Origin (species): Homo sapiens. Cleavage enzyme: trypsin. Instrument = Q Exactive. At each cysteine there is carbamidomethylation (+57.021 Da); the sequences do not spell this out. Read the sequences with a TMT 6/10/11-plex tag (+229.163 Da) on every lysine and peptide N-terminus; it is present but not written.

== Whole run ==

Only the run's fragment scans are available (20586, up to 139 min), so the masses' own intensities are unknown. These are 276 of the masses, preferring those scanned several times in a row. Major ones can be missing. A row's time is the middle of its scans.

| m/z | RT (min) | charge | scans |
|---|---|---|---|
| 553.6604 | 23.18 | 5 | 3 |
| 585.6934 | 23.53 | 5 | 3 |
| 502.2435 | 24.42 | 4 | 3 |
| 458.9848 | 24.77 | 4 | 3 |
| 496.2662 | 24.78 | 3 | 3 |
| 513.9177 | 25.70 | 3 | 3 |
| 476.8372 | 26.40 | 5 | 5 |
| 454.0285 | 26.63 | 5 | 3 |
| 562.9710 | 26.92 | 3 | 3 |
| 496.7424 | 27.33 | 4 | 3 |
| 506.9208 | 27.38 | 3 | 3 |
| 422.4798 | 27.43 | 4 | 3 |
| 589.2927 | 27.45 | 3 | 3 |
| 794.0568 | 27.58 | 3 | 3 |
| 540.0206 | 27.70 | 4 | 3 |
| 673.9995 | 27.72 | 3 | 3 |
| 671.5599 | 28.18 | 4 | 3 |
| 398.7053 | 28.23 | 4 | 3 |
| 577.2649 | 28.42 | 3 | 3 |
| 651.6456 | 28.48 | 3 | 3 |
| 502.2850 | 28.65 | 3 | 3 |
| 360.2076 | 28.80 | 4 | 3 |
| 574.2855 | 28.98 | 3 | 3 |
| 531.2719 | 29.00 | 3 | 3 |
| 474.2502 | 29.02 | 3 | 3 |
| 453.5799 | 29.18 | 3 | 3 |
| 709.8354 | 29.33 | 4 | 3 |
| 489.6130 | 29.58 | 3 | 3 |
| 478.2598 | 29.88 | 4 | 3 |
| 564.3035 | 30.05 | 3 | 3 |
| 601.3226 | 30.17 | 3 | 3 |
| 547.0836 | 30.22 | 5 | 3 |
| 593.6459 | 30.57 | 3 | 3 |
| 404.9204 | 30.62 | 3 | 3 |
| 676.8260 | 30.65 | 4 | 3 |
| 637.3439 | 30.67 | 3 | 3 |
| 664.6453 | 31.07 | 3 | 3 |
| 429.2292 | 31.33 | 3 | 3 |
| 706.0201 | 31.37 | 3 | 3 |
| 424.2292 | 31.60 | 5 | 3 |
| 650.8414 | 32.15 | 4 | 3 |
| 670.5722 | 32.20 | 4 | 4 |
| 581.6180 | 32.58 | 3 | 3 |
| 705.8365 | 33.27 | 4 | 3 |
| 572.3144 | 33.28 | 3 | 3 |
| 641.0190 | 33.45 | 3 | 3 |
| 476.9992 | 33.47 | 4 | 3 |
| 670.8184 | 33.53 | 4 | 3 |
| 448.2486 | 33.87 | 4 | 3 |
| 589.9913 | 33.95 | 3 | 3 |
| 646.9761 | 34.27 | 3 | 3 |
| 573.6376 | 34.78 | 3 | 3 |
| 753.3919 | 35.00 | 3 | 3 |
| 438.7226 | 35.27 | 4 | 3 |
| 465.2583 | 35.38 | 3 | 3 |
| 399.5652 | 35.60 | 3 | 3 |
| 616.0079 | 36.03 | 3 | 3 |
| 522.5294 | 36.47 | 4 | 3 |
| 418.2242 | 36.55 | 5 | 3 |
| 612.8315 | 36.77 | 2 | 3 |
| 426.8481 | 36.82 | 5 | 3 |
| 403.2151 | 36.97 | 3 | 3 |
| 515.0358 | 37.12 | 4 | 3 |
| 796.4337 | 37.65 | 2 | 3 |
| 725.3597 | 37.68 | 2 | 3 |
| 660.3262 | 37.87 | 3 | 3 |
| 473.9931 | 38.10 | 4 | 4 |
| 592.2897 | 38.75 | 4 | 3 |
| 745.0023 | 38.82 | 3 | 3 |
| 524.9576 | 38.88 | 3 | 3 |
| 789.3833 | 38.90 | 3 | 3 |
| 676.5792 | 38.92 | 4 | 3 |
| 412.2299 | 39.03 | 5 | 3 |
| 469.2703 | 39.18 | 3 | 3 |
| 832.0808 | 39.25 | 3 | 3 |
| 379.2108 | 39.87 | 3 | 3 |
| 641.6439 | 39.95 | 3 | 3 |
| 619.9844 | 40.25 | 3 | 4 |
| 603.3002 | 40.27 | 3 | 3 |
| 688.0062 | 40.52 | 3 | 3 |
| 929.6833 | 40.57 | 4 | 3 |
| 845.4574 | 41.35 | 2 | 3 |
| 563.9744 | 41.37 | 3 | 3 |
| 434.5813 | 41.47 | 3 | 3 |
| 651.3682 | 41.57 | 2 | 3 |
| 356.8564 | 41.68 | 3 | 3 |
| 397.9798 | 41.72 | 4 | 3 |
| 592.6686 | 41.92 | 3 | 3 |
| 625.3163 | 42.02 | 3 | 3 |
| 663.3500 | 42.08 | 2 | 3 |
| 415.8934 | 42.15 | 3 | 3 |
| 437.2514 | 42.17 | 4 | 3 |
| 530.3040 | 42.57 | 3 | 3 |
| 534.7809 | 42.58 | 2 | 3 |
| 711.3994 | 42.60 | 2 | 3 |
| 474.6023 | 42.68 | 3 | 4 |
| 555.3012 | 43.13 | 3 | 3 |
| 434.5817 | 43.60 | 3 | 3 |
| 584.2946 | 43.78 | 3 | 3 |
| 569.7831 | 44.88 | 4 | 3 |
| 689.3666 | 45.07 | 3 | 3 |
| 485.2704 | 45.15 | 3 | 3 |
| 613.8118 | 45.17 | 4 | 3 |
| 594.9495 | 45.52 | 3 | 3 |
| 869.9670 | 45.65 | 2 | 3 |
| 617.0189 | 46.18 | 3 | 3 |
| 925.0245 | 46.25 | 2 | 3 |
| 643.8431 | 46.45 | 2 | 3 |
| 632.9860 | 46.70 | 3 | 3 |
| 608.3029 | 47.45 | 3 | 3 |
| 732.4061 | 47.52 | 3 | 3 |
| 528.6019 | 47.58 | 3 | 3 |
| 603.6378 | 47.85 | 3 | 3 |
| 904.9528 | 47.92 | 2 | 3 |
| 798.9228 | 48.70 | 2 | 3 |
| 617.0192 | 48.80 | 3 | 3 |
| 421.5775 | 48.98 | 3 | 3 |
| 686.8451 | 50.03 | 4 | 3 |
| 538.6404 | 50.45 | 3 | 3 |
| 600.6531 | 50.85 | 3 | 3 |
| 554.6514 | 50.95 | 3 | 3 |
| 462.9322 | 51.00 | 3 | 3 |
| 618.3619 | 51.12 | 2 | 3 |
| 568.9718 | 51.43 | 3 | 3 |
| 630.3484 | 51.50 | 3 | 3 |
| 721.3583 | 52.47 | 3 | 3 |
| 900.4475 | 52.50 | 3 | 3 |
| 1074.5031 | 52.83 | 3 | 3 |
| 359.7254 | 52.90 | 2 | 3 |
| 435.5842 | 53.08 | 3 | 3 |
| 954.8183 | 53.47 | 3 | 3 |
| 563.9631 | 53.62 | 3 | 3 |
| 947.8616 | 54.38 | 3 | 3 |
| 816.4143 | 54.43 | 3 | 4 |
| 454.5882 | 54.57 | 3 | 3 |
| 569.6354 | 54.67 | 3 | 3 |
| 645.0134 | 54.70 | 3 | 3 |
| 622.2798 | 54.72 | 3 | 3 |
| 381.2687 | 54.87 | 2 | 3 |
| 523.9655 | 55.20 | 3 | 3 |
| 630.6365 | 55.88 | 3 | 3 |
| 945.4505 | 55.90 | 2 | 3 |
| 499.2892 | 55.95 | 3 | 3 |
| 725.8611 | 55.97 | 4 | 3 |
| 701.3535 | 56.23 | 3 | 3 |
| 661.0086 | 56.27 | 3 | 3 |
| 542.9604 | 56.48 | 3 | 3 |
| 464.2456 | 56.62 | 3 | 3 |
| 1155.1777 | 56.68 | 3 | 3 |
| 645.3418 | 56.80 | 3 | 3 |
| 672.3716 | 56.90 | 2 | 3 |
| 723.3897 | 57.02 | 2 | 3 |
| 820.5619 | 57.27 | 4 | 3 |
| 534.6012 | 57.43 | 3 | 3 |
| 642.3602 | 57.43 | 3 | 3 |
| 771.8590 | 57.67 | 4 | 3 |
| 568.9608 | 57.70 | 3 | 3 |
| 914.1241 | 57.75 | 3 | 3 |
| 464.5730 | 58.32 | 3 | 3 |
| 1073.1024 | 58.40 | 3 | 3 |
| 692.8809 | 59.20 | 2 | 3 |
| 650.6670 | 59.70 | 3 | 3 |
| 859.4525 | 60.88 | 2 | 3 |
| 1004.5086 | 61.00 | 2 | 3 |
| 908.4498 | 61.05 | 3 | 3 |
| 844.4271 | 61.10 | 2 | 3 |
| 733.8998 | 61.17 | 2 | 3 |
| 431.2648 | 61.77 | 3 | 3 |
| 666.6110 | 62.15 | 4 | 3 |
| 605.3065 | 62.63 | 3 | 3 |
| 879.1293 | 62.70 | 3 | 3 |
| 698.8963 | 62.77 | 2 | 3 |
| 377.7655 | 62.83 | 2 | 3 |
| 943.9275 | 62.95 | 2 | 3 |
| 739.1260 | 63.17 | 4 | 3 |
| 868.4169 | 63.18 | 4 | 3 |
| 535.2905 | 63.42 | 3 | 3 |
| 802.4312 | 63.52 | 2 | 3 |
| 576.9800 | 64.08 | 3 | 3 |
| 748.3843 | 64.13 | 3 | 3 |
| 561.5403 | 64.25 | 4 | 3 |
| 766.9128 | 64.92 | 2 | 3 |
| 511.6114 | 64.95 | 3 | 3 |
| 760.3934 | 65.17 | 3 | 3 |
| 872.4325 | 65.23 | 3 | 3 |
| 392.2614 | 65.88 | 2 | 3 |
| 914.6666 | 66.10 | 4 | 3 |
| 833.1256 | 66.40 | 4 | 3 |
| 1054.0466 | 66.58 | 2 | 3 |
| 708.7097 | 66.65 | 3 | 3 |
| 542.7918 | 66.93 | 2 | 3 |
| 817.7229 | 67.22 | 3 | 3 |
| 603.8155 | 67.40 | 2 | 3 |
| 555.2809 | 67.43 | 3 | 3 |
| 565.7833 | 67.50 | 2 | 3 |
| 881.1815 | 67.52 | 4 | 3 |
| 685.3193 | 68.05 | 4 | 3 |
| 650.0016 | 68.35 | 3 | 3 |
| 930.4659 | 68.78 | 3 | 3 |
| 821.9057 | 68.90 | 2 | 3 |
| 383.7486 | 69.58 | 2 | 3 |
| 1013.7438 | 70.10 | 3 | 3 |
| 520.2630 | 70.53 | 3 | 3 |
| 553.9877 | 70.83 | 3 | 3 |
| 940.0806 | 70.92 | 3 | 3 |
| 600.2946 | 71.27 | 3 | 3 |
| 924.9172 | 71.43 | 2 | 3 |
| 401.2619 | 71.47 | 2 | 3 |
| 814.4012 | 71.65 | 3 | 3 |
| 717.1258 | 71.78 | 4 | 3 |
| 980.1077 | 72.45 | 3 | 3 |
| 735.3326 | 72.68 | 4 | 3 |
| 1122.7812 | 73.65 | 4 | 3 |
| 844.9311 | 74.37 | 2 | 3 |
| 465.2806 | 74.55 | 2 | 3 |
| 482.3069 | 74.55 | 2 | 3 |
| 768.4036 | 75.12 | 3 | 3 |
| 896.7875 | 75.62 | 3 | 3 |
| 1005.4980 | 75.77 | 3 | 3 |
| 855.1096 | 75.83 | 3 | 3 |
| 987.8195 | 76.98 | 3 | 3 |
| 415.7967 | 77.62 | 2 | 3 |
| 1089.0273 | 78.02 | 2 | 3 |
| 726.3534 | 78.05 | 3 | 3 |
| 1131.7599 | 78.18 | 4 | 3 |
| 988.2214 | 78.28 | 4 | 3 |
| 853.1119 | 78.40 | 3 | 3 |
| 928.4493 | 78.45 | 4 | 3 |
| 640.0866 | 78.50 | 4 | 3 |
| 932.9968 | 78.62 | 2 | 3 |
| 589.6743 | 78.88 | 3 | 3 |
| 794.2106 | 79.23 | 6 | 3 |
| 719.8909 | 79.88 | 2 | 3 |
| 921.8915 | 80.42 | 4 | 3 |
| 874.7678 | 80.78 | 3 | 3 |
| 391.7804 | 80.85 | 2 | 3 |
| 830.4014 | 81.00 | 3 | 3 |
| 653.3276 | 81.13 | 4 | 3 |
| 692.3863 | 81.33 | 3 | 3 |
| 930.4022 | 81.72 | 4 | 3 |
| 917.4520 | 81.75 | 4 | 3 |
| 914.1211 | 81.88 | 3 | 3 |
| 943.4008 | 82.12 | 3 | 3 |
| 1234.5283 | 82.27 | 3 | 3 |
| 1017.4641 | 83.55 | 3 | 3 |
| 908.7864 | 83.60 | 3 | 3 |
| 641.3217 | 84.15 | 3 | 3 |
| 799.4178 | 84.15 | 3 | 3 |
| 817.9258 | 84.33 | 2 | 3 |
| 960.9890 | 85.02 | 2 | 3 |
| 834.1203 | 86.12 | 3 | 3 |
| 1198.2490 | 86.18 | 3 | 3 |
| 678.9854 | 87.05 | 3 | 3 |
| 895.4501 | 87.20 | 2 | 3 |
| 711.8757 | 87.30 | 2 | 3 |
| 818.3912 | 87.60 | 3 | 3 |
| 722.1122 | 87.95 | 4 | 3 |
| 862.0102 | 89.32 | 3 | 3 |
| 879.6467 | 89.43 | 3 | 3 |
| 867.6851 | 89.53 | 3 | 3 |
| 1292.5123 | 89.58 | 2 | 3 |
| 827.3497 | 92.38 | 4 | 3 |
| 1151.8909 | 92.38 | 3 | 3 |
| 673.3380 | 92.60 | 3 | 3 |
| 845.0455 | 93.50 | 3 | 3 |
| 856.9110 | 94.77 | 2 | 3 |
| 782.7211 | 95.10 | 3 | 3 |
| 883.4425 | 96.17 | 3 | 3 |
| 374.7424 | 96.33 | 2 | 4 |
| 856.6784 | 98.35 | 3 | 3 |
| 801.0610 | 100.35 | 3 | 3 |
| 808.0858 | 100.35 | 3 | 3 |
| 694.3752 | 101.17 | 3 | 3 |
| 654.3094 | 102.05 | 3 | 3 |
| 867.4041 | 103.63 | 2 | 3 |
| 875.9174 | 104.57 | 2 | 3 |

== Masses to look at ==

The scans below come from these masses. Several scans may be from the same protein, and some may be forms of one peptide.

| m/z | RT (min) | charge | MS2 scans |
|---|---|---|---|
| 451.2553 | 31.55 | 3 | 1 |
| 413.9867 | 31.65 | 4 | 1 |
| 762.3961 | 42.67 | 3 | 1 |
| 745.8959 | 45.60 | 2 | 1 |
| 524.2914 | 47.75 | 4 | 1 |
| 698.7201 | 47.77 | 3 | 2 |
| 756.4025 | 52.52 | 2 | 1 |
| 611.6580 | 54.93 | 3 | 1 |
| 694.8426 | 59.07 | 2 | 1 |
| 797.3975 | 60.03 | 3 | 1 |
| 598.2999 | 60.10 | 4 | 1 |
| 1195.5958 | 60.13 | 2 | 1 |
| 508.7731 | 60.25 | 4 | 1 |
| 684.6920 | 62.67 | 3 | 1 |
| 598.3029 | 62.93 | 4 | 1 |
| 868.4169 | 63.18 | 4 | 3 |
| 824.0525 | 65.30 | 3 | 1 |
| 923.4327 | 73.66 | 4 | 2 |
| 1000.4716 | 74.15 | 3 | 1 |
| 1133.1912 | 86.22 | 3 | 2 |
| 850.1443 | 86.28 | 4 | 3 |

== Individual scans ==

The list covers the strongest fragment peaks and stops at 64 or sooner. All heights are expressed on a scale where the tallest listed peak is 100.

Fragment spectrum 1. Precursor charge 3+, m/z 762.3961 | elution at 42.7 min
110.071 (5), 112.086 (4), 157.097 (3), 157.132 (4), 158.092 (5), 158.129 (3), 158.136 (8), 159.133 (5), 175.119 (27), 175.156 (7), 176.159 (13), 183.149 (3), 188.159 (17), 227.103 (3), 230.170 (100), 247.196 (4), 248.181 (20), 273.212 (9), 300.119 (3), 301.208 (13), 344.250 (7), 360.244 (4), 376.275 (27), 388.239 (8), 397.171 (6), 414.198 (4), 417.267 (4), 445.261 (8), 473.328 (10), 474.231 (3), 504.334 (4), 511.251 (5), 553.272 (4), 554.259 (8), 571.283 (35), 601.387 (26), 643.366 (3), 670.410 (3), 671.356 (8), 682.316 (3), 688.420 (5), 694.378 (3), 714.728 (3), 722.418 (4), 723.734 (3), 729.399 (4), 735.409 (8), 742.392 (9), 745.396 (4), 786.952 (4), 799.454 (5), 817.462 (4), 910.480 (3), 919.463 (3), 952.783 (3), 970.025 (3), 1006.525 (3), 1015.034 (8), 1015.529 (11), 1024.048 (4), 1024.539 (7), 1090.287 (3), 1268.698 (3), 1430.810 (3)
Matched peaks: y1 +K = 376.275, y2 +Q = 504.334, y3 +P = 601.387, b1 +A = 301.208, b2 +S = 388.239, b3 +G = 445.261, b5 +PE = 671.356, b6 +A = 742.392, b9++ +CKQ = 694.378, y4-H3PO4 = 670.410, y5-H3PO4 = 799.454, a1 = 273.212, a2 = 360.244, a3 = 417.267, a5 = 643.366, precursor-H3PO4+++ = 729.399, cleaved tag = 230.170
Matches:
1. ASGPEACKQES(ph)PQK with an M+1 precursor - 0.99
Protein: Protein Daple (CCDC88C, Q9P219)

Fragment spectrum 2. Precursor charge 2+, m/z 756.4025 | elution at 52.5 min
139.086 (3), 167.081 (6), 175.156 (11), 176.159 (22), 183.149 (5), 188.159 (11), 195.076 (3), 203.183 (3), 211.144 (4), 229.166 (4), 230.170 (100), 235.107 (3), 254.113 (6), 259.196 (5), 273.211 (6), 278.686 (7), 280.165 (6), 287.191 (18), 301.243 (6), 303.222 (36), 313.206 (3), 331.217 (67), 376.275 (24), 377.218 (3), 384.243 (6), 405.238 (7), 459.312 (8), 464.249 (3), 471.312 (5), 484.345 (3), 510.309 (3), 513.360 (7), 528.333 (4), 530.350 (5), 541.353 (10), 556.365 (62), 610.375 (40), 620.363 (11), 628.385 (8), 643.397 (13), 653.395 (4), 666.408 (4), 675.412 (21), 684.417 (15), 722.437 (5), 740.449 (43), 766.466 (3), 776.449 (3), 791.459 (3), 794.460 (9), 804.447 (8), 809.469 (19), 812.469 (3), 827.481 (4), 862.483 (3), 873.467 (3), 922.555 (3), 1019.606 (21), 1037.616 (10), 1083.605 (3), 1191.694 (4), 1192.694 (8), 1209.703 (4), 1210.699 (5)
Matched peaks: y1 +K = 376.275, y3 +PM(ox) = 620.363, y5 +PS = 804.447, b1 +T = 331.217, b3 +PL = 541.353, y2-CH4SO = 459.312, y3-CH4SO = 556.365, y4-CH4SO = 643.397, y5-CH4SO = 740.449, y6-H3PO4 = 873.467, y8-H3PO4 = 1083.605, b4-H3PO4 = 610.375, b6-H3PO4 = 794.460, a1 = 303.222, a3 = 513.360, cleaved tag = 230.170
Matches:
1. TPLS(ph)PSPM(ox)K - 0.85
2. TPLSPS(ph)PM(ox)K - 0.15
The doubt is over which residue is modified.
Protein: Cytospin-A (SPECC1L, Q69YQ0)

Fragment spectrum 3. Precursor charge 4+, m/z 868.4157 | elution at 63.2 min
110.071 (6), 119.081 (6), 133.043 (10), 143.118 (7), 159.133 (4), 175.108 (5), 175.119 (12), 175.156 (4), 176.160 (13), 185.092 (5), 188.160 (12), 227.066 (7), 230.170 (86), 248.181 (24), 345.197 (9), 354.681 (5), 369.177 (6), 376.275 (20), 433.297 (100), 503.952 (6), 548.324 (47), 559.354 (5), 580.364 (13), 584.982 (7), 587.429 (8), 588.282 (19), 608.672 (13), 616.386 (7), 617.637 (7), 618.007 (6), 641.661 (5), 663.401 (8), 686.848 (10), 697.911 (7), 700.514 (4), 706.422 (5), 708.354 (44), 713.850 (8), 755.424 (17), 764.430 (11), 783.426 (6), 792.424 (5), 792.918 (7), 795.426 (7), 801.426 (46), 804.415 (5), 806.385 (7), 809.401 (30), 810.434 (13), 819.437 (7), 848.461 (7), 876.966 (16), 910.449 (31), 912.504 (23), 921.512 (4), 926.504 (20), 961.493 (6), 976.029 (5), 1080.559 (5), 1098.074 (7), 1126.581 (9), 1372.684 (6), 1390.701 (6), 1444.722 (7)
Matched peaks: no assignments
Matches: no peptide assigned

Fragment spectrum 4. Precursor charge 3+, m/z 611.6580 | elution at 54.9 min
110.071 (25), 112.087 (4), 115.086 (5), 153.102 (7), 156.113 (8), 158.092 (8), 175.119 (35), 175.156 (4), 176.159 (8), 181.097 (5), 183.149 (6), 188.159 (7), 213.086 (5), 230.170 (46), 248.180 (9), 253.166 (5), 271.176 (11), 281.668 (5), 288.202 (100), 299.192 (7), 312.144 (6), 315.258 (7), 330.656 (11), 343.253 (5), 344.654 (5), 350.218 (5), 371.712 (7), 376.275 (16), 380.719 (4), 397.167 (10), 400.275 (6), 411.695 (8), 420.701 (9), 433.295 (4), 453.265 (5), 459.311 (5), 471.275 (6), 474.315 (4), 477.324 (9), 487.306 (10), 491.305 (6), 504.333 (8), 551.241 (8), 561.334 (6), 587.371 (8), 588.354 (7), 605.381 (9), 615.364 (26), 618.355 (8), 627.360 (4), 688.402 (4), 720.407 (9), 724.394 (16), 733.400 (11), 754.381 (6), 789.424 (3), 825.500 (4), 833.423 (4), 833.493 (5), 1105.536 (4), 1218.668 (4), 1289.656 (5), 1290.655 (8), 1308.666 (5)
Matched peaks: y1 +R = 175.119, y2 +L = 288.202, b1 +L = 343.253, b2 +G = 400.275, b3 +S = 487.306, b4 +Q = 615.364, b6 +PI = 825.500, b7++ +R = 491.305, y1-NH3 = 158.092, y2-NH3 = 271.176, y7-H3PO4 = 754.381, b9-H3PO4++ = 561.334, b10-H3PO4++ = 618.355, b12-H3PO4++ = 724.394, a1 = 315.258, a3 = 459.311, a4 = 587.371, internal PD = 213.086, immonium R-NH3 = 112.087, cleaved tag = 230.170
Matches:
1. LGSQPIRAS(ph)NPDLR - 0.99
Protein: TRAF2 and NCK-interacting protein kinase (TNIK, Q9UKE5)

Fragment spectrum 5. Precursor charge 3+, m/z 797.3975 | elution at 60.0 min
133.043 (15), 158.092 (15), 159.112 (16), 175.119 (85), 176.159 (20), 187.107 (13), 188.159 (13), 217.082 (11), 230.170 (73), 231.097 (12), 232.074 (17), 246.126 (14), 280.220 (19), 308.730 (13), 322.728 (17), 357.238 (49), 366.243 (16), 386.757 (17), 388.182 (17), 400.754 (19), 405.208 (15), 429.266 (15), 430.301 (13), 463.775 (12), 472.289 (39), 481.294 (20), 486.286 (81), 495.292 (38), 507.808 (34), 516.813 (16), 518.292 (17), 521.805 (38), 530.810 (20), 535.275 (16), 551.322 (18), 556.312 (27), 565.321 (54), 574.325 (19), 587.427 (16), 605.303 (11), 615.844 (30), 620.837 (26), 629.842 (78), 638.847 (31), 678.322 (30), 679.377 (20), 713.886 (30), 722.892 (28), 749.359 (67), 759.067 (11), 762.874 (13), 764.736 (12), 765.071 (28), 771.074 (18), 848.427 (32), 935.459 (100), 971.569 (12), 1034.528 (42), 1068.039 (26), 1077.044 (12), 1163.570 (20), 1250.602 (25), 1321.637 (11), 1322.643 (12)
Matched peaks: y1 +R = 175.119, y3 +TE = 405.208, y4 +L = 518.292, y5 +C = 678.322, y6 +A = 749.359, y7 +V = 848.427, y8 +S = 935.459, y9 +V = 1034.528, y10 +E = 1163.570, y11 +S = 1250.602, y12 +A = 1321.637, b1 +K = 587.427, b2++ +G = 322.728, b6++ = 535.275, y1-NH3 = 158.092, y3-NH3 = 388.182, b3-H3PO4++ = 357.238, b4-H3PO4++ = 400.754, b5-H3PO4++ = 429.266, b6-H3PO4 = 971.569, b6-H3PO4++ = 486.286, b7-H3PO4++ = 521.805, b8-H3PO4++ = 565.321, b8-H2O++ = 605.303, b9-H3PO4++ = 629.842, b10-H3PO4++ = 679.377, b11-H3PO4++ = 722.892, b11-H2O++ = 762.874, precursor-H3PO4+++ = 764.736, internal VS-CO = 159.112, internal VS = 187.107, internal SE = 217.082, internal TE = 231.097, internal AC = 232.074, immonium C(cam) = 133.043, cleaved tag = 230.170, precursor-H3PO4+++ isotope = 765.071, y12 isotope = 1322.643
Matches:
1. KGS(ph)SGNASEVSVACLTER - 0.50
2. KGSS(ph)GNASEVSVACLTER - 0.45
The doubt is over which residue is modified.
Protein: Cytospin-A (SPECC1L, Q69YQ0)

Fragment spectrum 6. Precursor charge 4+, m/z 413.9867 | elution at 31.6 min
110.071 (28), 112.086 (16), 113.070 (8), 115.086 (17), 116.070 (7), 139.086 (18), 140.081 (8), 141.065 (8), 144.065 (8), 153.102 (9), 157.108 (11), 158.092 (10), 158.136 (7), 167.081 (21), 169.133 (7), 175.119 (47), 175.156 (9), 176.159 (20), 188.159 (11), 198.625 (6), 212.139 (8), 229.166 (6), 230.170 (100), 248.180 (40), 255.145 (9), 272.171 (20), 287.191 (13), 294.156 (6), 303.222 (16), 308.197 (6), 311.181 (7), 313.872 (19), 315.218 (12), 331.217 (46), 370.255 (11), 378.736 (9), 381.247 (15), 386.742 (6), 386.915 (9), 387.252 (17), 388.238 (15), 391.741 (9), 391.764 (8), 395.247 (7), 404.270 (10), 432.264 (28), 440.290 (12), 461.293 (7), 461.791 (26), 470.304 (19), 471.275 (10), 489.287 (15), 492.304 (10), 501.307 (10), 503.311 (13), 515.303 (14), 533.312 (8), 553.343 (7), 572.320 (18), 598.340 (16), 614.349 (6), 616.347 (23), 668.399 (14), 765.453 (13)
Matched peaks: y1 +R = 175.119, y2 +P = 272.171, y3++ +K = 315.218, y6++ +PGR = 470.304, y6+++ = 313.872, b1 +T = 331.217, b2 +T = 432.264, b3 +T = 533.312, y1-H2O = 157.108, y1-NH3 = 158.092, y2-NH3 = 255.145, y6-NH3++ = 461.791, b3-H2O = 515.303, b4-H3PO4 = 616.347, a1 = 303.222, a2 = 404.270, internal PGR = 311.181, immonium R-NH3 = 112.086, cleaved tag = 230.170
Matches:
1. TTTT(ph)PGRKPR - 0.90
2. TTT(ph)TPGRKPR - 0.05
The doubt is over which residue is modified.
Protein: High mobility group protein HMG-I/HMG-Y (HMGA1, P17096)

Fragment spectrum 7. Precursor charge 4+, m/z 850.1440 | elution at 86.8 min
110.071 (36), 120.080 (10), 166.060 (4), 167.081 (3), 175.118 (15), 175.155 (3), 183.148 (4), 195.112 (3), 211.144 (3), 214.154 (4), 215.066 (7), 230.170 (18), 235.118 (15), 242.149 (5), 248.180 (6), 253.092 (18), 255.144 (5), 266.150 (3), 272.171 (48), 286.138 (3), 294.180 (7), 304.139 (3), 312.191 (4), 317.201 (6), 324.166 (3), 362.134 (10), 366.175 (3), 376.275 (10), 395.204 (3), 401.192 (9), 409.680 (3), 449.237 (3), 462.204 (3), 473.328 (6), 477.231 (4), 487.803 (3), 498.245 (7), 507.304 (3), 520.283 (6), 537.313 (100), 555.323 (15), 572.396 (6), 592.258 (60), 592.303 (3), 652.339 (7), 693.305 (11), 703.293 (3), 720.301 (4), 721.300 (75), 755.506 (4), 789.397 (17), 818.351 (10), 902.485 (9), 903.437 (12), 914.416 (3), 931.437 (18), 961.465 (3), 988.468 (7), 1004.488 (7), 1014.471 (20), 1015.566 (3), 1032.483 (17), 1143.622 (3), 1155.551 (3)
Matched peaks: y1 +R = 175.118, y2 +P = 272.171, b1 +S = 317.201, b2 +C = 477.231, b3 +D = 592.258, b4 +E = 721.300, b5 +P = 818.351, b6 +L = 931.437, b7 +T = 1032.483, y2-NH3 = 255.144, y5-H3PO4 = 537.313, y6-H3PO4 = 652.339, y7-H3PO4 = 789.397, y7-H3PO4++ = 395.204, y8-H3PO4 = 902.485, y9-H3PO4 = 1015.566, y10-H3PO4 = 1143.622, b4-H2O = 703.293, b7-H2O = 1014.471, a2 = 449.237, a4 = 693.305, a6 = 903.437, a7 = 1004.488, internal PL-CO = 183.148, internal PP = 195.112, internal PL = 211.144, internal LQ-CO = 214.154, internal PH = 235.118, internal LQ = 242.149, internal HD = 253.092, internal PTS = 286.138, internal PLT-H2O = 294.180, internal PLT = 312.191, internal IHD = 366.175, immonium H = 110.071, cleaved tag = 230.170
Matches:
1. SCDEPLTPPPHS(ph)PTSMLQLIHDPVS(ph)PR - 0.80
2. SCDEPLTPPPHSPTS(ph)MLQLIHDPVS(ph)PR - 0.10
3. SCDEPLTPPPHSPT(ph)SMLQLIHDPVS(ph)PR - 0.05
The doubt is over which residue is modified.
Protein: Lysine-specific demethylase 2A (KDM2A, Q9Y2K7)

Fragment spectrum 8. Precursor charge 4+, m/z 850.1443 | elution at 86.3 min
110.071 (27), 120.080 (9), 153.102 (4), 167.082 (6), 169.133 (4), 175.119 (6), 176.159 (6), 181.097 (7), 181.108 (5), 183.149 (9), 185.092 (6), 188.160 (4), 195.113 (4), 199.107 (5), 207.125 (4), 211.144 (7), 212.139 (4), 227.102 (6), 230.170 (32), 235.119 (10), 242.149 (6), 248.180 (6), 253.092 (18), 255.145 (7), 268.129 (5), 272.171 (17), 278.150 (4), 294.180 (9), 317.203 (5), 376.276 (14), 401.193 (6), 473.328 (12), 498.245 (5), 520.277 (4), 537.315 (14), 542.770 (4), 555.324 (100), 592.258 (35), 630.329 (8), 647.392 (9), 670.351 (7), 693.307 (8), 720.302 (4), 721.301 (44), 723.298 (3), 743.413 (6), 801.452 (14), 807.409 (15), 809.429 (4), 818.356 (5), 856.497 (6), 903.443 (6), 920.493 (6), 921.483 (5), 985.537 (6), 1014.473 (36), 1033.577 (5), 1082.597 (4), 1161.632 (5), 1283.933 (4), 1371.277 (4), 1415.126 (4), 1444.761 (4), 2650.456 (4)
Matched peaks: y1 +R = 175.119, y2 +P = 272.171, y5 +PVS = 555.324, y6 +D = 670.351, y7 +H = 807.409, y8 +I = 920.493, y9 +L = 1033.577, y10 +Q = 1161.632, b1 +S = 317.203, b3 +CD = 592.258, b4 +E = 721.301, b5 +P = 818.356, y2-NH3 = 255.145, y5-H2O = 537.315, b7-H3PO4 = 1014.473, a4 = 693.307, internal SP-H2O = 167.082, internal PT-H2O = 181.097, internal PL-CO = 183.149, internal SP = 185.092, internal PP = 195.113, internal PT = 199.107, internal PH-CO = 207.125, internal PL = 211.144, internal EP = 227.102, internal PH = 235.119, internal LQ = 242.149, internal HD = 253.092, immonium H = 110.071, cleaved tag = 230.170
Matches:
1. SCDEPLT(ph)PPPHS(ph)PTSMLQLIHDPVSPR - 0.65
2. SCDEPLT(ph)PPPHSPTS(ph)MLQLIHDPVSPR - 0.15
3. SCDEPLT(ph)PPPHSPT(ph)SMLQLIHDPVSPR - 0.05
4. SCDEPLTPPPHS(ph)PTS(ph)MLQLIHDPVSPR - 0.05
The doubt is over which residue is modified.
Protein: Lysine-specific demethylase 2A (KDM2A, Q9Y2K7)

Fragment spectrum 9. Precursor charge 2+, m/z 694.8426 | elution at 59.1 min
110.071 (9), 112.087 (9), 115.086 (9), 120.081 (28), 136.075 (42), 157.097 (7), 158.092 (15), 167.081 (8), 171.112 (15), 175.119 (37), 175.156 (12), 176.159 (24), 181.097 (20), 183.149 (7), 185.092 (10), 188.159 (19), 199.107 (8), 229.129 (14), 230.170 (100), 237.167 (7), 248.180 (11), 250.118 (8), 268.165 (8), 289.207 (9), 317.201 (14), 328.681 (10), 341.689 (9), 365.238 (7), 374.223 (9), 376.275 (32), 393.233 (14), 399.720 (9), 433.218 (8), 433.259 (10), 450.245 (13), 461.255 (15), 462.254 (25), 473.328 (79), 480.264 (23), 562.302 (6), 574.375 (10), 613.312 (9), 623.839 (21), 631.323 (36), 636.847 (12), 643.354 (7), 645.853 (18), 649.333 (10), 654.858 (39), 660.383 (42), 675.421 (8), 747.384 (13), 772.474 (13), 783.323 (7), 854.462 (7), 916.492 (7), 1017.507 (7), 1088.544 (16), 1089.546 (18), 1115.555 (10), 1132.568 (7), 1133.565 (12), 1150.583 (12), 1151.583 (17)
Matched peaks: y1 +R = 175.119, y4 +GFA = 450.245, y6 +PL = 660.383, b1 +S = 317.201, b2 +G = 374.223, b3 +S = 461.255, b4 +T = 562.302, y1-NH3 = 158.092, y2-NH3 = 229.129, y4-NH3 = 433.218, y6-NH3 = 643.354, b5-H3PO4 = 631.323, a1 = 289.207, a3 = 433.259, precursor-H3PO4++ = 645.853, internal PLG = 268.165, immonium R-NH3 = 112.087, immonium F = 120.081, cleaved tag = 230.170
Matches:
1. SGSTS(ph)PLGFAR - 0.98
Protein: Serine/threonine-protein kinase ULK1 (ULK1, O75385)

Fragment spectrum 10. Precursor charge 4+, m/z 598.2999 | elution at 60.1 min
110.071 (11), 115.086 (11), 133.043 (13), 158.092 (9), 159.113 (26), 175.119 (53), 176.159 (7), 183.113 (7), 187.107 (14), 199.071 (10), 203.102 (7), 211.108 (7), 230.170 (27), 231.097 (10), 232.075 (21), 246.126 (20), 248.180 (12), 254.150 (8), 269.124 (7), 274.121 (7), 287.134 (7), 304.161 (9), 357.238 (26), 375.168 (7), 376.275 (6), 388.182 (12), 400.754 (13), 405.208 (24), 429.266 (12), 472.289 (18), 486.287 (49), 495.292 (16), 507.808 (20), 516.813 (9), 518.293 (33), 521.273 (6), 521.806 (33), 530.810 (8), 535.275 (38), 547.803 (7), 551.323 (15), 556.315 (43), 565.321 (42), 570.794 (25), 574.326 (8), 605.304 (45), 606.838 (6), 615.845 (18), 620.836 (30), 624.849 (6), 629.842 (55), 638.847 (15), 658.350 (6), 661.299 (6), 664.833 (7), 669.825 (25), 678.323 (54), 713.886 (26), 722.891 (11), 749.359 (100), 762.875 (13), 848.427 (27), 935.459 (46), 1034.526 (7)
Matched peaks: y1 +R = 175.119, y2 +E = 304.161, y3 +T = 405.208, y4 +L = 518.293, y5 +C = 678.323, y6 +A = 749.359, y7 +V = 848.427, y8 +S = 935.459, y9 +V = 1034.526, b6++ = 535.275, b7++ +A = 570.794, y1-NH3 = 158.092, y2-NH3 = 287.134, y3-NH3 = 388.182, y5-NH3 = 661.299, b3-H3PO4++ = 357.238, b4-H3PO4++ = 400.754, b5-H3PO4++ = 429.266, b6-H3PO4++ = 486.287, b7-H3PO4++ = 521.806, b8-H3PO4++ = 565.321, b8-H2O++ = 605.304, b9-H3PO4++ = 629.842, b9-H2O++ = 669.825, b11-H3PO4++ = 722.891, b11-H2O++ = 762.875, internal VS-CO = 159.113, internal VS = 187.107, internal TE-CO = 203.102, internal TE = 231.097, internal AC = 232.075, internal CL-CO = 246.126, internal CL = 274.121, internal CLT = 375.168, immonium C(cam) = 133.043, cleaved tag = 230.170
Matches:
1. KGS(ph)SGNASEVSVACLTER - 0.90
2. KGSS(ph)GNASEVSVACLTER - 0.10
The doubt is over which residue is modified.
Protein: Cytospin-A (SPECC1L, Q69YQ0)

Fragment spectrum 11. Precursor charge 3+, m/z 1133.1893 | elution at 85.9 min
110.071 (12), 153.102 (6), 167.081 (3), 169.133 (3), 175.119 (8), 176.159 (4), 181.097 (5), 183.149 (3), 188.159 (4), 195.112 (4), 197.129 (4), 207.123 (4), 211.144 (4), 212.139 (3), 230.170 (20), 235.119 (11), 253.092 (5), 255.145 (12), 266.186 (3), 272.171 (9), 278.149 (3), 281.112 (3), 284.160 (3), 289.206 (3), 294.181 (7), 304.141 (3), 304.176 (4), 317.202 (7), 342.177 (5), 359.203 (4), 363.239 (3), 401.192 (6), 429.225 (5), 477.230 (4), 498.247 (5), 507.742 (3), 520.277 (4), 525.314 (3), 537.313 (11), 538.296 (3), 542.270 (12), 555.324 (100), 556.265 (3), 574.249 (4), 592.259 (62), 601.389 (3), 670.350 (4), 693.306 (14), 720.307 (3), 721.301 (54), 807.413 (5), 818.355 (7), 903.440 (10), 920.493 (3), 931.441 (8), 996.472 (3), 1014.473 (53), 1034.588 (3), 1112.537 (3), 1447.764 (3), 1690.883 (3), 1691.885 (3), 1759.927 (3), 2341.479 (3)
Matched peaks: y1 +R = 175.119, y2 +P = 272.171, y3 +S = 359.203, y5 +PV = 555.324, y6 +D = 670.350, y7 +H = 807.413, y8 +I = 920.493, y15 = 1690.883, b1 +S = 317.202, b2 +C = 477.230, b3 +D = 592.259, b4 +E = 721.301, b5 +P = 818.355, b6 +L = 931.441, y2-NH3 = 255.145, y3-NH3 = 342.177, y5-H2O = 537.313, y5-NH3 = 538.296, y16-H3PO4 = 1759.927, b3-H2O = 574.249, b7-H3PO4 = 1014.473, a1 = 289.206, a4 = 693.306, a6 = 903.440, internal PV-CO = 169.133, internal PL-CO = 183.149, internal PP = 195.112, internal PV = 197.129, internal PH-CO = 207.123, internal PL = 211.144, internal PH = 235.119, internal HD = 253.092, internal PVS = 284.160, internal PPPH = 429.225, immonium H = 110.071, cleaved tag = 230.170, y15 isotope = 1691.885
Matches:
1. SCDEPLT(ph)PPPHS(ph)PTSMLQLIHDPVSPR - 0.90
Protein: Lysine-specific demethylase 2A (KDM2A, Q9Y2K7)

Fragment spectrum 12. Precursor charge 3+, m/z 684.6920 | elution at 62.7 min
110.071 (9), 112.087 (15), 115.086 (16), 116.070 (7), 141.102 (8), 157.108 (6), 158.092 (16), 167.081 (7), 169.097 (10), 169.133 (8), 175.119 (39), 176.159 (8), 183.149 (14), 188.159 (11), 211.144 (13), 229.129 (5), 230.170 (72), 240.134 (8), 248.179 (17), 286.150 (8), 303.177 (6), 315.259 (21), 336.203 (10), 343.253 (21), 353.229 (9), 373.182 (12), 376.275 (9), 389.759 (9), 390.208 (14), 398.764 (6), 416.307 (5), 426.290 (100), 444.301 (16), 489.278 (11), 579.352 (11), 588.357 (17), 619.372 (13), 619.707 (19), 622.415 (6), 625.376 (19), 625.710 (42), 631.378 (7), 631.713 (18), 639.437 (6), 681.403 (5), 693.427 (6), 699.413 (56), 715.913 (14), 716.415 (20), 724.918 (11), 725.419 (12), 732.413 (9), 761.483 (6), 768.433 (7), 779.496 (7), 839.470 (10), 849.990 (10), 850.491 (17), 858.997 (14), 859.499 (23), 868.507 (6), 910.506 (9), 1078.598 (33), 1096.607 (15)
Matched peaks: y1 +R = 175.119, y3 +GA = 303.177, y4 +S = 390.208, y5 +V = 489.278, y7 +PI = 699.413, b1 +L = 343.253, y1-H2O = 157.108, y1-NH3 = 158.092, y2-NH3 = 229.129, y3-NH3 = 286.150, y4-NH3 = 373.182, y7-H2O = 681.403, y8-H3PO4 = 768.433, y9-H3PO4 = 839.470, y10-H3PO4 = 910.506, y12-H3PO4 = 1078.598, y15-H3PO4++ = 715.913, b2-H3PO4 = 426.290, b4-H3PO4 = 622.415, b5-H3PO4++ = 389.759, a1 = 315.259, internal PA-CO = 141.102, internal PA = 169.097, internal PI-CO = 183.149, internal PI = 211.144, internal PAA = 240.134, internal PVR = 353.229, immonium R-NH3 = 112.087, cleaved tag = 230.170, y15-H3PO4++ isotope = 716.415
Matches:
1. LT(ph)PVRPAAAS(ph)PIVSGAR - 0.99
Protein: Lysine-specific demethylase 2A (KDM2A, Q9Y2K7)

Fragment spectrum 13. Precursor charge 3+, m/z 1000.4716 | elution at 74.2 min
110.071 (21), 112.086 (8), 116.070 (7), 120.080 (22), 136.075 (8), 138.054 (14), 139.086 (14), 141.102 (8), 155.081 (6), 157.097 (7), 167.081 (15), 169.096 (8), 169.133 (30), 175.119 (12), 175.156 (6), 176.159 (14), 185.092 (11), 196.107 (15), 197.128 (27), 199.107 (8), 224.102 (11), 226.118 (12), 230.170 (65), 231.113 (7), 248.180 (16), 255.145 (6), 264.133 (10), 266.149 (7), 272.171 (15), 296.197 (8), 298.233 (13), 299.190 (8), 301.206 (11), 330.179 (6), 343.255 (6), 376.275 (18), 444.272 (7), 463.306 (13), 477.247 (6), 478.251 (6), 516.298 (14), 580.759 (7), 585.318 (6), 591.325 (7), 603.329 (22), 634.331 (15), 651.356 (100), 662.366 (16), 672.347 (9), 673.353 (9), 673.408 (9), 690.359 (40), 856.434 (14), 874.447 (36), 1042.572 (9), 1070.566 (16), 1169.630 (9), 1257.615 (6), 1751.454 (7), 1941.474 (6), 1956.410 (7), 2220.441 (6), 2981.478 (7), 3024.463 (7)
Matched peaks: y1 +R = 175.119, y2 +P = 272.171, y6 = 651.356, y11++ = 580.759, b1 +A = 301.206, b4 +GGT = 516.298, b5 +S = 603.329, b6 +S = 690.359, b8 +PS = 874.447, b10 +PV = 1070.566, b11 +V = 1169.630, y2-NH3 = 255.145, y6-NH3 = 634.331, b5-H2O = 585.318, b6-H2O = 672.347, b8-H2O = 856.434, a6 = 662.366, a10 = 1042.572, internal PVV = 296.197, internal PPQGP = 477.247, immonium R-NH3 = 112.086, immonium F = 120.080, cleaved tag = 230.170, b6-H2O isotope = 673.353
Matches:
1. AGGTSSPSPVVFTVGS(ph)PPSGST(ph)PPQGPR with an M+2 precursor - 0.20
2. AGGTSSPSPVVFTVGS(ph)PPSGS(ph)TPPQGPR with an M+2 precursor - 0.20
3. AGGTSSPSPVVFTVGS(ph)PPS(ph)GSTPPQGPR with an M+2 precursor - 0.20
The doubt is over which residue is modified.
Protein: Serine/threonine-protein kinase ULK1 (ULK1, O75385), if the peptide is right

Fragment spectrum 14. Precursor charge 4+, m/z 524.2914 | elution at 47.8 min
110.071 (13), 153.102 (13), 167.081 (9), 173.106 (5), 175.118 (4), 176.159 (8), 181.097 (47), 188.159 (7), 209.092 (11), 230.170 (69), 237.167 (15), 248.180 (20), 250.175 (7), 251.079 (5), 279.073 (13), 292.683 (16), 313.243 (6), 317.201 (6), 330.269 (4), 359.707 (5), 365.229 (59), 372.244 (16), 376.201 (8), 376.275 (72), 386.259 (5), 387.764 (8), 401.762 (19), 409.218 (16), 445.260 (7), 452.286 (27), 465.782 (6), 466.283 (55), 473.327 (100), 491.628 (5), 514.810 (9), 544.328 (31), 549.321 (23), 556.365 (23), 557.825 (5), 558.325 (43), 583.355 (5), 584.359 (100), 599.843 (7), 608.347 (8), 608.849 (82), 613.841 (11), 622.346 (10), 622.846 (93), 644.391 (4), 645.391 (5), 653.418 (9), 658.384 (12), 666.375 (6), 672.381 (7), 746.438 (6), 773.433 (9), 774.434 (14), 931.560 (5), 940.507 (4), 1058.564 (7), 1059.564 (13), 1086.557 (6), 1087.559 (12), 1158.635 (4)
Matched peaks: y1 +K = 376.275, y2 +P = 473.327, y2++ = 237.167, y4++ +PT(ph) = 376.201, b1 +S = 317.201, b2 +Q = 445.260, b3++ +K = 401.762, b4 +E = 931.560, b4++ = 466.283, b5++ +P = 514.810, b6++ +S = 558.325, b7++ +E = 622.846, b8++ +V = 672.381, y3-H3PO4 = 556.365, y4-H3PO4 = 653.418, b6-H2O++ = 549.321, b7-H2O++ = 613.841, internal PT(ph)-CO = 251.079, internal PT(ph) = 279.073, internal KEP = 584.359, cleaved tag = 230.170
Matches:
1. SQKEPSEVPT(ph)PK - 0.99
Protein: High mobility group protein HMG-I/HMG-Y (HMGA1, P17096)

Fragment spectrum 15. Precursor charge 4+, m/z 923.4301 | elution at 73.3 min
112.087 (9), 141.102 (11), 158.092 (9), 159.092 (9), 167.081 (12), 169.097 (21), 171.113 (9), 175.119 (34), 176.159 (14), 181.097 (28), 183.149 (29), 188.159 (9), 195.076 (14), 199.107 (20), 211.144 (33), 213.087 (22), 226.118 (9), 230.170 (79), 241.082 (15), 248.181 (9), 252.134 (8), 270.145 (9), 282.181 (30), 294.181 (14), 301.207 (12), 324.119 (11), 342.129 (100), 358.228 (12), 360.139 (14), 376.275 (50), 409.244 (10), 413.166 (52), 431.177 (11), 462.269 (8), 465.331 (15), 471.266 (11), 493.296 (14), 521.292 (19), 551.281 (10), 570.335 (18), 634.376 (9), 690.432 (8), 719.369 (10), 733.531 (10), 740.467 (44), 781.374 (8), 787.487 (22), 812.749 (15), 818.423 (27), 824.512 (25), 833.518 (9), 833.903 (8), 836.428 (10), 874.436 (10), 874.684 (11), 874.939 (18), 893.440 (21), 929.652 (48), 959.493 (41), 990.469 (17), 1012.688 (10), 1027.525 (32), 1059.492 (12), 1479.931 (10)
Matched peaks: y1 +R = 175.119, y5 = 471.266, y6 +V = 570.335, y9 +PYE = 959.493, y20++ = 1027.525, y23+++ +PER = 812.749, b1 +A = 301.207, b2 +G = 358.228, b3 +Y = 521.292, b4 +L = 634.376, y1-NH3 = 158.092, b6-H3PO4 = 818.423, b8-H3PO4 = 990.469, a3 = 493.296, internal PAG = 226.118, internal GPP = 252.134, immonium R-NH3 = 112.087, cleaved tag = 230.170
Matches:
1. AGYLS(ph)DGDS(ph)PERPAGPPSPTSFRPYEVGPAAR - 0.70
2. AGYLSDGDS(ph)PERPAGPPS(ph)PTSFRPYEVGPAAR - 0.10
The doubt is over which residue is modified.
Protein: Rho GTPase-activating protein SYDE1 (SYDE1, Q6ZW31), if the peptide is right

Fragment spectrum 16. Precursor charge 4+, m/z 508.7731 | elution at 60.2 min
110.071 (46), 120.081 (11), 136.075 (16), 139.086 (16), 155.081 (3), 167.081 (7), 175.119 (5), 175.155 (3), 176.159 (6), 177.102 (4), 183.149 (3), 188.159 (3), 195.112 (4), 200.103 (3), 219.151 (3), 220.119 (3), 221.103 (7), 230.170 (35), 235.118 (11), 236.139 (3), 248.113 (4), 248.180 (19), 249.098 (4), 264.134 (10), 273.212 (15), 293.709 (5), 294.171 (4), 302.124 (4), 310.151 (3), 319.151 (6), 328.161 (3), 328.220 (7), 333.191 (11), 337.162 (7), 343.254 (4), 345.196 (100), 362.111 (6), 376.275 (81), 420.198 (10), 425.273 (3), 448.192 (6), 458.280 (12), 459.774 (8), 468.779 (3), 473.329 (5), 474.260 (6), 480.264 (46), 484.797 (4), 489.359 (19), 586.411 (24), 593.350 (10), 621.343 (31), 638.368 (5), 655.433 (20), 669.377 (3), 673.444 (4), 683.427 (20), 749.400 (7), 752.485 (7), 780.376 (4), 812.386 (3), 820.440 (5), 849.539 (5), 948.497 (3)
Matched peaks: y1 +K = 376.275, y2 +I = 489.359, y3 +P = 586.411, y3++ = 293.709, y6++ +PPS(ph) = 474.260, b1 +D = 345.196, b3 +YL = 621.343, b4 +Q = 749.400, b5 +A = 820.440, b6 +Q = 948.497, y4-H3PO4 = 655.433, y4-H3PO4++ = 328.220, y5-H3PO4 = 752.485, y6-H3PO4 = 849.539, y6-H3PO4++ = 425.273, a2 = 480.264, a3 = 593.350, internal PP = 195.112, internal QA = 200.103, internal HP = 235.118, internal QAQ = 328.161, internal AQH = 337.162, internal PPS(ph) = 362.111, immonium H = 110.071, immonium Y = 136.075, cleaved tag = 230.170
Matches:
1. DYLQAQHPPS(ph)PIK - 0.98
Protein: Protein Daple (CCDC88C, Q9P219)

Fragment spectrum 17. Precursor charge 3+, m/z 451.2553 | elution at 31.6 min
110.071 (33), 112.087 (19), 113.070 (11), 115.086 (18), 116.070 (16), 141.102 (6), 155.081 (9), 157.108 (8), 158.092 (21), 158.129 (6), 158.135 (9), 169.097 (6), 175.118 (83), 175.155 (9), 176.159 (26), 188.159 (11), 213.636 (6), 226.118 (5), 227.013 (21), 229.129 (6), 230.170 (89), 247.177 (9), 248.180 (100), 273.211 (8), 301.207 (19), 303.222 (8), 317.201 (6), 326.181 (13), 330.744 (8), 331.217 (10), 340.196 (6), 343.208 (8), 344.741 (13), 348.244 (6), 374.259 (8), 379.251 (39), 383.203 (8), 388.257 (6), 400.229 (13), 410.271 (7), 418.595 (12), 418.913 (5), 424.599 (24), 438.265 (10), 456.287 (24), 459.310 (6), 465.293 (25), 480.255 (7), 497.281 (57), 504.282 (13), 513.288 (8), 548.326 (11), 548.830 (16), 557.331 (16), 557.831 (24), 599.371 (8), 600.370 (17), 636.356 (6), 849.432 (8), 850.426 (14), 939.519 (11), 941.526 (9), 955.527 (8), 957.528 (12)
Matched peaks: y1 +R = 175.118, y3 +PA = 343.208, y4 +G = 400.229, y5 +P = 497.281, b1 +T = 331.217, b2++ +K = 344.741, y1-H2O = 157.108, y1-NH3 = 158.092, y2-NH3 = 229.129, y3-NH3 = 326.181, y4-NH3 = 383.203, y5-NH3 = 480.255, b3-H3PO4++ = 379.251, b5-H3PO4++ = 456.287, a1 = 303.222, precursor-H3PO4+++ = 418.595, internal GPA = 226.118, immonium R-NH3 = 112.087, cleaved tag = 230.170
Matches:
1. TKS(ph)PGPAR - 0.99
Protein: Rho GTPase-activating protein SYDE1 (SYDE1, Q6ZW31)

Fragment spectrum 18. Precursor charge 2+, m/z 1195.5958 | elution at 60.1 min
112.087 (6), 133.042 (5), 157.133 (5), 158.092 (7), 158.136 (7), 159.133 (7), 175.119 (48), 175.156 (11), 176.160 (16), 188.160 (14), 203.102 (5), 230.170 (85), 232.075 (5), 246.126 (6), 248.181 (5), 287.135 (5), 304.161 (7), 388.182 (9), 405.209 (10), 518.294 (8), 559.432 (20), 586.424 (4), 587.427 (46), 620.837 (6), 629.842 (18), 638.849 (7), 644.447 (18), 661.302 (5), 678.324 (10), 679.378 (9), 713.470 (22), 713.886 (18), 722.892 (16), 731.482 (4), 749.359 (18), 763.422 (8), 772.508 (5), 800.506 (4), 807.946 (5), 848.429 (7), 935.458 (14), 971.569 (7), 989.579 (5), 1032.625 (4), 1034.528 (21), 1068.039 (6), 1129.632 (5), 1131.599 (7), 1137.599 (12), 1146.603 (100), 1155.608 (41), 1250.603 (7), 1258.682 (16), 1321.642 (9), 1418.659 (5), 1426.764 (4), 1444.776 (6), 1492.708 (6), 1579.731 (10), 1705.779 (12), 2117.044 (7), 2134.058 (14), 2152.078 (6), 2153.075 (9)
The same neutral mass as scan 10, in a different charge state and at about the same time. A modification may sit on another residue here, which would move the fragments between the two sites. Recurring here: scan 10's y2, y3, y4, y5, y6, y7, y8 and y9.
Matched peaks: y1 +R = 175.119, y2 +E = 304.161, y3 +T = 405.209, y4 +L = 518.294, y5 +C = 678.324, y6 +A = 749.359, y7 +V = 848.429, y8 +S = 935.458, y9 +V = 1034.528, y11 +SE = 1250.603, y12 +A = 1321.642, y14 +GN = 1492.708, b1 +K = 587.427, b2 +G = 644.447, b3 +S = 731.482, y1-NH3 = 158.092, y2-NH3 = 287.135, y3-NH3 = 388.182, y5-NH3 = 661.302, y13-NH3 = 1418.659, y17-H3PO4 = 1705.779, b3-H2O = 713.470, b4-H3PO4 = 800.506, b6-H3PO4 = 971.569, b8-H3PO4 = 1129.632, b9-H3PO4 = 1258.682, b9-H3PO4++ = 629.842, b10-H3PO4++ = 679.378, b11-H3PO4 = 1444.776, b11-H3PO4++ = 722.892, b13-H3PO4++ = 807.946, a1 = 559.432, precursor-H3PO4++ = 1146.603, internal AC = 232.075, immonium R-NH3 = 112.087, immonium C(cam) = 133.042, cleaved tag = 230.170
Matches:
1. KGSS(ph)GNASEVSVACLTER - 0.55
2. KGS(ph)SGNASEVSVACLTER - 0.45
The doubt is over which residue is modified.
Protein: Cytospin-A (SPECC1L, Q69YQ0)

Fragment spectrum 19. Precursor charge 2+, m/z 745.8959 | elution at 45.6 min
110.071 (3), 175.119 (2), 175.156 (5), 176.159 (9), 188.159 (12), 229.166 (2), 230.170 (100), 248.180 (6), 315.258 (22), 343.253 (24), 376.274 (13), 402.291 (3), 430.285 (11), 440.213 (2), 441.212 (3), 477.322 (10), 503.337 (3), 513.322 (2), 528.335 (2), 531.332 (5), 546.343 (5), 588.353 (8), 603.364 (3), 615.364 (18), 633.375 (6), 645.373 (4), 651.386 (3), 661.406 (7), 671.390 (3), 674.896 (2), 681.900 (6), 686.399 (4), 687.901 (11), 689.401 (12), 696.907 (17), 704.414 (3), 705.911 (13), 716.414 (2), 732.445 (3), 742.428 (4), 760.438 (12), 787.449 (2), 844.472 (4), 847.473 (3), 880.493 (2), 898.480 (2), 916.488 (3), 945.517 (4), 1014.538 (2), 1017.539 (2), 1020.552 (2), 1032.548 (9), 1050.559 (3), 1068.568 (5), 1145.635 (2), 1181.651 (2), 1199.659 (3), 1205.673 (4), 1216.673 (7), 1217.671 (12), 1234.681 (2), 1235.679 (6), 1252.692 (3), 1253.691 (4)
Matched peaks: y1 +K = 376.274, y2 +T = 477.322, b1 +I = 343.253, b2 +S = 430.285, b3 +T = 531.332, b4 +G = 588.353, b5 +T = 689.401, b6 +A = 760.438, b7 +S = 847.473, y3-H3PO4 = 546.343, y4-H3PO4 = 633.375, y5-H3PO4 = 704.414, y9-H3PO4 = 1050.559, b3-H2O = 513.322, b5-H2O = 671.390, b6-H2O = 742.428, b8-H3PO4 = 916.488, b9-H3PO4 = 1017.539, a1 = 315.258, a2 = 402.291, a3 = 503.337, a5 = 661.406, a6 = 732.445, precursor-H3PO4++ = 696.907, cleaved tag = 230.170
Matches:
1. ISTGTASS(ph)TK - 0.95
Protein: Cytospin-A (SPECC1L, Q69YQ0)

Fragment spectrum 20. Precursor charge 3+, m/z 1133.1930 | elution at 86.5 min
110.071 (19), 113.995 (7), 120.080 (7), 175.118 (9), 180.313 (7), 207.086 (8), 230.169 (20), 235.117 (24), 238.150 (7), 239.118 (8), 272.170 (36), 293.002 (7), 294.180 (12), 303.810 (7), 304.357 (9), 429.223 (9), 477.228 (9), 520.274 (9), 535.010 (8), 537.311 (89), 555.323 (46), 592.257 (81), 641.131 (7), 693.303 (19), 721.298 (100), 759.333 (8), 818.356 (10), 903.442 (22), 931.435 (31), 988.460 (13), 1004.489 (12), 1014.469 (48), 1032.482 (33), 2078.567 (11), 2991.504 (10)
Matched peaks: y1 +R = 175.118, y2 +P = 272.170, b2 +SC = 477.228, b3 +D = 592.257, b4 +E = 721.298, b5 +P = 818.356, b6 +L = 931.435, b7 +T = 1032.482, y5-H3PO4 = 537.311, b7-H2O = 1014.469, a4 = 693.303, a6 = 903.442, a7 = 1004.489, internal PH = 235.117, internal PPPH = 429.223, immonium H = 110.071, cleaved tag = 230.169
Matches:
1. SCDEPLTPPPHS(ph)PTSMLQLIHDPVS(ph)PR - 0.40
2. SCDEPLTPPPHS(ph)PTS(ph)MLQLIHDPVSPR - 0.15
3. SCDEPLTPPPHS(ph)PT(ph)SMLQLIHDPVSPR - 0.10
4. SCDEPLTPPPHSPTS(ph)MLQLIHDPVS(ph)PR - 0.10
The doubt is over which residue is modified.
Protein: Lysine-specific demethylase 2A (KDM2A, Q9Y2K7), if the peptide is right

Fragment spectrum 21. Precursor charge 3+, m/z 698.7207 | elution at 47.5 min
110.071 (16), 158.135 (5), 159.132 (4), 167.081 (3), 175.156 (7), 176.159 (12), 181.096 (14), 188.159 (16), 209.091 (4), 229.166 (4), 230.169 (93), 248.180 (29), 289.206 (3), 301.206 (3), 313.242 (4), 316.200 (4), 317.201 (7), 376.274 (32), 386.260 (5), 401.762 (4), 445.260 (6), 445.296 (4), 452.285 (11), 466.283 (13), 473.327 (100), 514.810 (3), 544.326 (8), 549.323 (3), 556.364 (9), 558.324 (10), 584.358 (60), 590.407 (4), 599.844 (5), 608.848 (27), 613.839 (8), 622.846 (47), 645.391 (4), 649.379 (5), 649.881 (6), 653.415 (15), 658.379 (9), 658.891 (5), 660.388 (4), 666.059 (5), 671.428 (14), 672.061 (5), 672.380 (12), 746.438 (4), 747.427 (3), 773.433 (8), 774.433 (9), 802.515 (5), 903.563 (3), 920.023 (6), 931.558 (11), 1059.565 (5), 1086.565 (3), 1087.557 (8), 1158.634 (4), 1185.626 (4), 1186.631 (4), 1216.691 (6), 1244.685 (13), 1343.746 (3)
Same neutral mass as scan 14, at another charge and at about the same time. Shared peaks include that scan's b4, b4++, b5++, b6++, b7++, b8++, y1 and y2.
Matched peaks: y1 +K = 376.274, y2 +P = 473.327, b1 +S = 317.201, b2 +Q = 445.260, b3 +K = 802.515, b3++ = 401.762, b4 +E = 931.558, b4++ = 466.283, b5++ +P = 514.810, b6++ +S = 558.324, b7 +E = 1244.685, b7++ = 622.846, b8 +V = 1343.746, b8++ = 672.380, y3-H3PO4 = 556.364, y4-H3PO4 = 653.415, b6-H2O++ = 549.323, b7-H2O++ = 613.839, a1 = 289.206, a4 = 903.563, a7 = 1216.691, precursor-H3PO4+++ = 666.059, internal KEP = 584.358, cleaved tag = 230.169
Matches:
1. SQKEPSEVPT(ph)PK - 0.99
Protein: High mobility group protein HMG-I/HMG-Y (HMGA1, P17096)

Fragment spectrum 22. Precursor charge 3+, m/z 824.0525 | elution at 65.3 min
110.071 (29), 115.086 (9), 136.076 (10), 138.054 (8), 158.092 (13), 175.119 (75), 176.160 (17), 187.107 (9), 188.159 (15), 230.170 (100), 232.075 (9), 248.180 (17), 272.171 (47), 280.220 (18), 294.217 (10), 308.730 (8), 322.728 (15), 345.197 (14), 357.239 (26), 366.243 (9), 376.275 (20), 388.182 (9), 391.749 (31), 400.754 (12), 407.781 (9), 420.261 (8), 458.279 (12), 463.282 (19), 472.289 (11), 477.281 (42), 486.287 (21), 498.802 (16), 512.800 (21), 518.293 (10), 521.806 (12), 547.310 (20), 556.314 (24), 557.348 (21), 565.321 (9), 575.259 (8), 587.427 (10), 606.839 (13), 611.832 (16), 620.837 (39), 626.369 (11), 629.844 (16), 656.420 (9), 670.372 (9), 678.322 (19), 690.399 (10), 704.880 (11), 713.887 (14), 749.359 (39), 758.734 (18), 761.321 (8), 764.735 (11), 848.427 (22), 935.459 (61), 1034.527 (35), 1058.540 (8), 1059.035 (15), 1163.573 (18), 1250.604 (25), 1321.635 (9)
Matched peaks: y1 +R = 175.119, y4 +LTE = 518.293, y5 +C = 678.322, y6 +A = 749.359, y7 +V = 848.427, y8 +S = 935.459, y9 +V = 1034.527, y10 +E = 1163.573, y11 +S = 1250.604, y12 +A = 1321.635, b1 +K = 587.427, b1++ = 294.217, b2++ +G = 322.728, b6++ = 575.259, y1-NH3 = 158.092, y3-NH3 = 388.182, b3-H3PO4++ = 357.239, cleaved tag = 230.170
Matches:
1. KGS(ph)S(ph)GNASEVSVACLTER - 0.45
2. KGSS(ph)GNAS(ph)EVSVACLTER - 0.30
3. KGS(ph)SGNAS(ph)EVSVACLTER - 0.20
The doubt is over which residue is modified.
Protein: Cytospin-A (SPECC1L, Q69YQ0)

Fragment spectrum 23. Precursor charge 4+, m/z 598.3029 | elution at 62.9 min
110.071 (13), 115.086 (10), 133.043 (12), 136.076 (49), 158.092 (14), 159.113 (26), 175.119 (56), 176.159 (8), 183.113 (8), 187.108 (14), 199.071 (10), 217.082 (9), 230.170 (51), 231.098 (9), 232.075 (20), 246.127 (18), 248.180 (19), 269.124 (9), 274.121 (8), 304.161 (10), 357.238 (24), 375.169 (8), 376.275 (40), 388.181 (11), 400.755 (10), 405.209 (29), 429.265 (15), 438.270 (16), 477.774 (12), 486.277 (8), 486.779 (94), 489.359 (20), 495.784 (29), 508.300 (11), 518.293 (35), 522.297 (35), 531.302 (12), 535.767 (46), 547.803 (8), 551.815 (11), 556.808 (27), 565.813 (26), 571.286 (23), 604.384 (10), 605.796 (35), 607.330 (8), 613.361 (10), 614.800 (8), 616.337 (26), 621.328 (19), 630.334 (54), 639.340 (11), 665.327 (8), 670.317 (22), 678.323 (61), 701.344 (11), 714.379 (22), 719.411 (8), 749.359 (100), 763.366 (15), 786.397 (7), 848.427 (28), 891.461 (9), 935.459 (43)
The same precursor as scan 10, but 3 min later. Recurring here: that scan's y1, y2, y3, y4, y5, y6, y7 and y8.
Matched peaks: y1 +R = 175.119, y2 +E = 304.161, y3 +T = 405.209, y4 +L = 518.293, y5 +C = 678.323, y6 +A = 749.359, y7 +V = 848.427, y8 +S = 935.459, y1-NH3 = 158.092, y3-NH3 = 388.181, b3-H3PO4++ = 357.238, b4-H3PO4++ = 400.755, b5-H3PO4++ = 429.265, b8-NH3++ = 605.796, b9-NH3++ = 670.317, b11-NH3++ = 763.366, internal CLT = 375.169, immonium C(cam) = 133.043, cleaved tag = 230.170
Matches:
1. KGS(ph)SGNASEVSVACLTER - 0.90
2. KGSS(ph)GNASEVSVACLTER - 0.10
The doubt is over which residue is modified.
Protein: Cytospin-A (SPECC1L, Q69YQ0)

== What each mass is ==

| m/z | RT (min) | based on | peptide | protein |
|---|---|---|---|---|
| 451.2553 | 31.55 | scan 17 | TKS(ph)PGPAR | SYDE1 |
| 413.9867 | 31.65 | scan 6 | TTTT(ph)PGRKPR (site uncertain) | HMGA1 |
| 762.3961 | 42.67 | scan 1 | ASGPEACKQES(ph)PQK with an M+1 precursor | CCDC88C |
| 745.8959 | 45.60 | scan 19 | ISTGTASS(ph)TK | SPECC1L |
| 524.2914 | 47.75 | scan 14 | SQKEPSEVPT(ph)PK | HMGA1 |
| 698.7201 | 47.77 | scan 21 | SQKEPSEVPT(ph)PK | HMGA1 |
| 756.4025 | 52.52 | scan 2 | TPLS(ph)PSPM(ox)K (site uncertain) | SPECC1L |
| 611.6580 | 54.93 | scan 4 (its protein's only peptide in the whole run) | LGSQPIRAS(ph)NPDLR | TNIK (rests on one peptide) |
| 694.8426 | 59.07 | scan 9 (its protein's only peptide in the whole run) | SGSTS(ph)PLGFAR | ULK1 (rests on one peptide) |
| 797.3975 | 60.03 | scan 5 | KGS(ph)SGNASEVSVACLTER (site uncertain) | SPECC1L |
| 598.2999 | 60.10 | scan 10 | KGS(ph)SGNASEVSVACLTER (site uncertain) | SPECC1L |
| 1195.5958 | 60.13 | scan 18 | KGSS(ph)GNASEVSVACLTER (site uncertain) | SPECC1L |
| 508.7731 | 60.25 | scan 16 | DYLQAQHPPS(ph)PIK | CCDC88C |
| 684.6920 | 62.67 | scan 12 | LT(ph)PVRPAAAS(ph)PIVSGAR | KDM2A |
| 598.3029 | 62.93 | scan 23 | KGS(ph)SGNASEVSVACLTER (site uncertain) | SPECC1L |
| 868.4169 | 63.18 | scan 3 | not assigned | - |
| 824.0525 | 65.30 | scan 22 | KGS(ph)S(ph)GNASEVSVACLTER (site uncertain) | SPECC1L |
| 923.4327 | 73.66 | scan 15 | AGYLS(ph)DGDS(ph)PERPAGPPSPTSFRPYEVGPAAR (uncertain) | SYDE1, if the peptide is right |
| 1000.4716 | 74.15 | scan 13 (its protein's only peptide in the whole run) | AGGTSSPSPVVFTVGS(ph)PPSGST(ph)PPQGPR with an M+2 precursor (only a guess) | ULK1, if the peptide is right (rests on one peptide) |
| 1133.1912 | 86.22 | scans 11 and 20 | SCDEPLT(ph)PPPHS(ph)PTSMLQLIHDPVSPR | KDM2A |
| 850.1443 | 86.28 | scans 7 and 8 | SCDEPLTPPPHS(ph)PTSMLQLIHDPVS(ph)PR (site uncertain) | KDM2A |

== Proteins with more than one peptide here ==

- Scans 1 and 16: 2 peptides of Protein Daple (CCDC88C, Q9P219). These scans cover residues 218-230 and 1815-1828 of its 2028 residues.
- Scans 2, 5, 10, 18, 19, 22 and 23: 3 peptides of Cytospin-A (SPECC1L, Q69YQ0). These scans cover residues 100-109, 382-399 and 865-873 of its 1117 residues.
- Scans 6, 14 and 21: 2 peptides of High mobility group protein HMG-I/HMG-Y (HMGA1, P17096). These scans cover residues 44-55 and 75-84 of its 107 residues.
- Scans 7, 8, 11 and 12: 2 peptides of Lysine-specific demethylase 2A (KDM2A, Q9Y2K7). These scans cover residues 549-565 and 707-733 of its 1162 residues. Scan 20 may belong here too.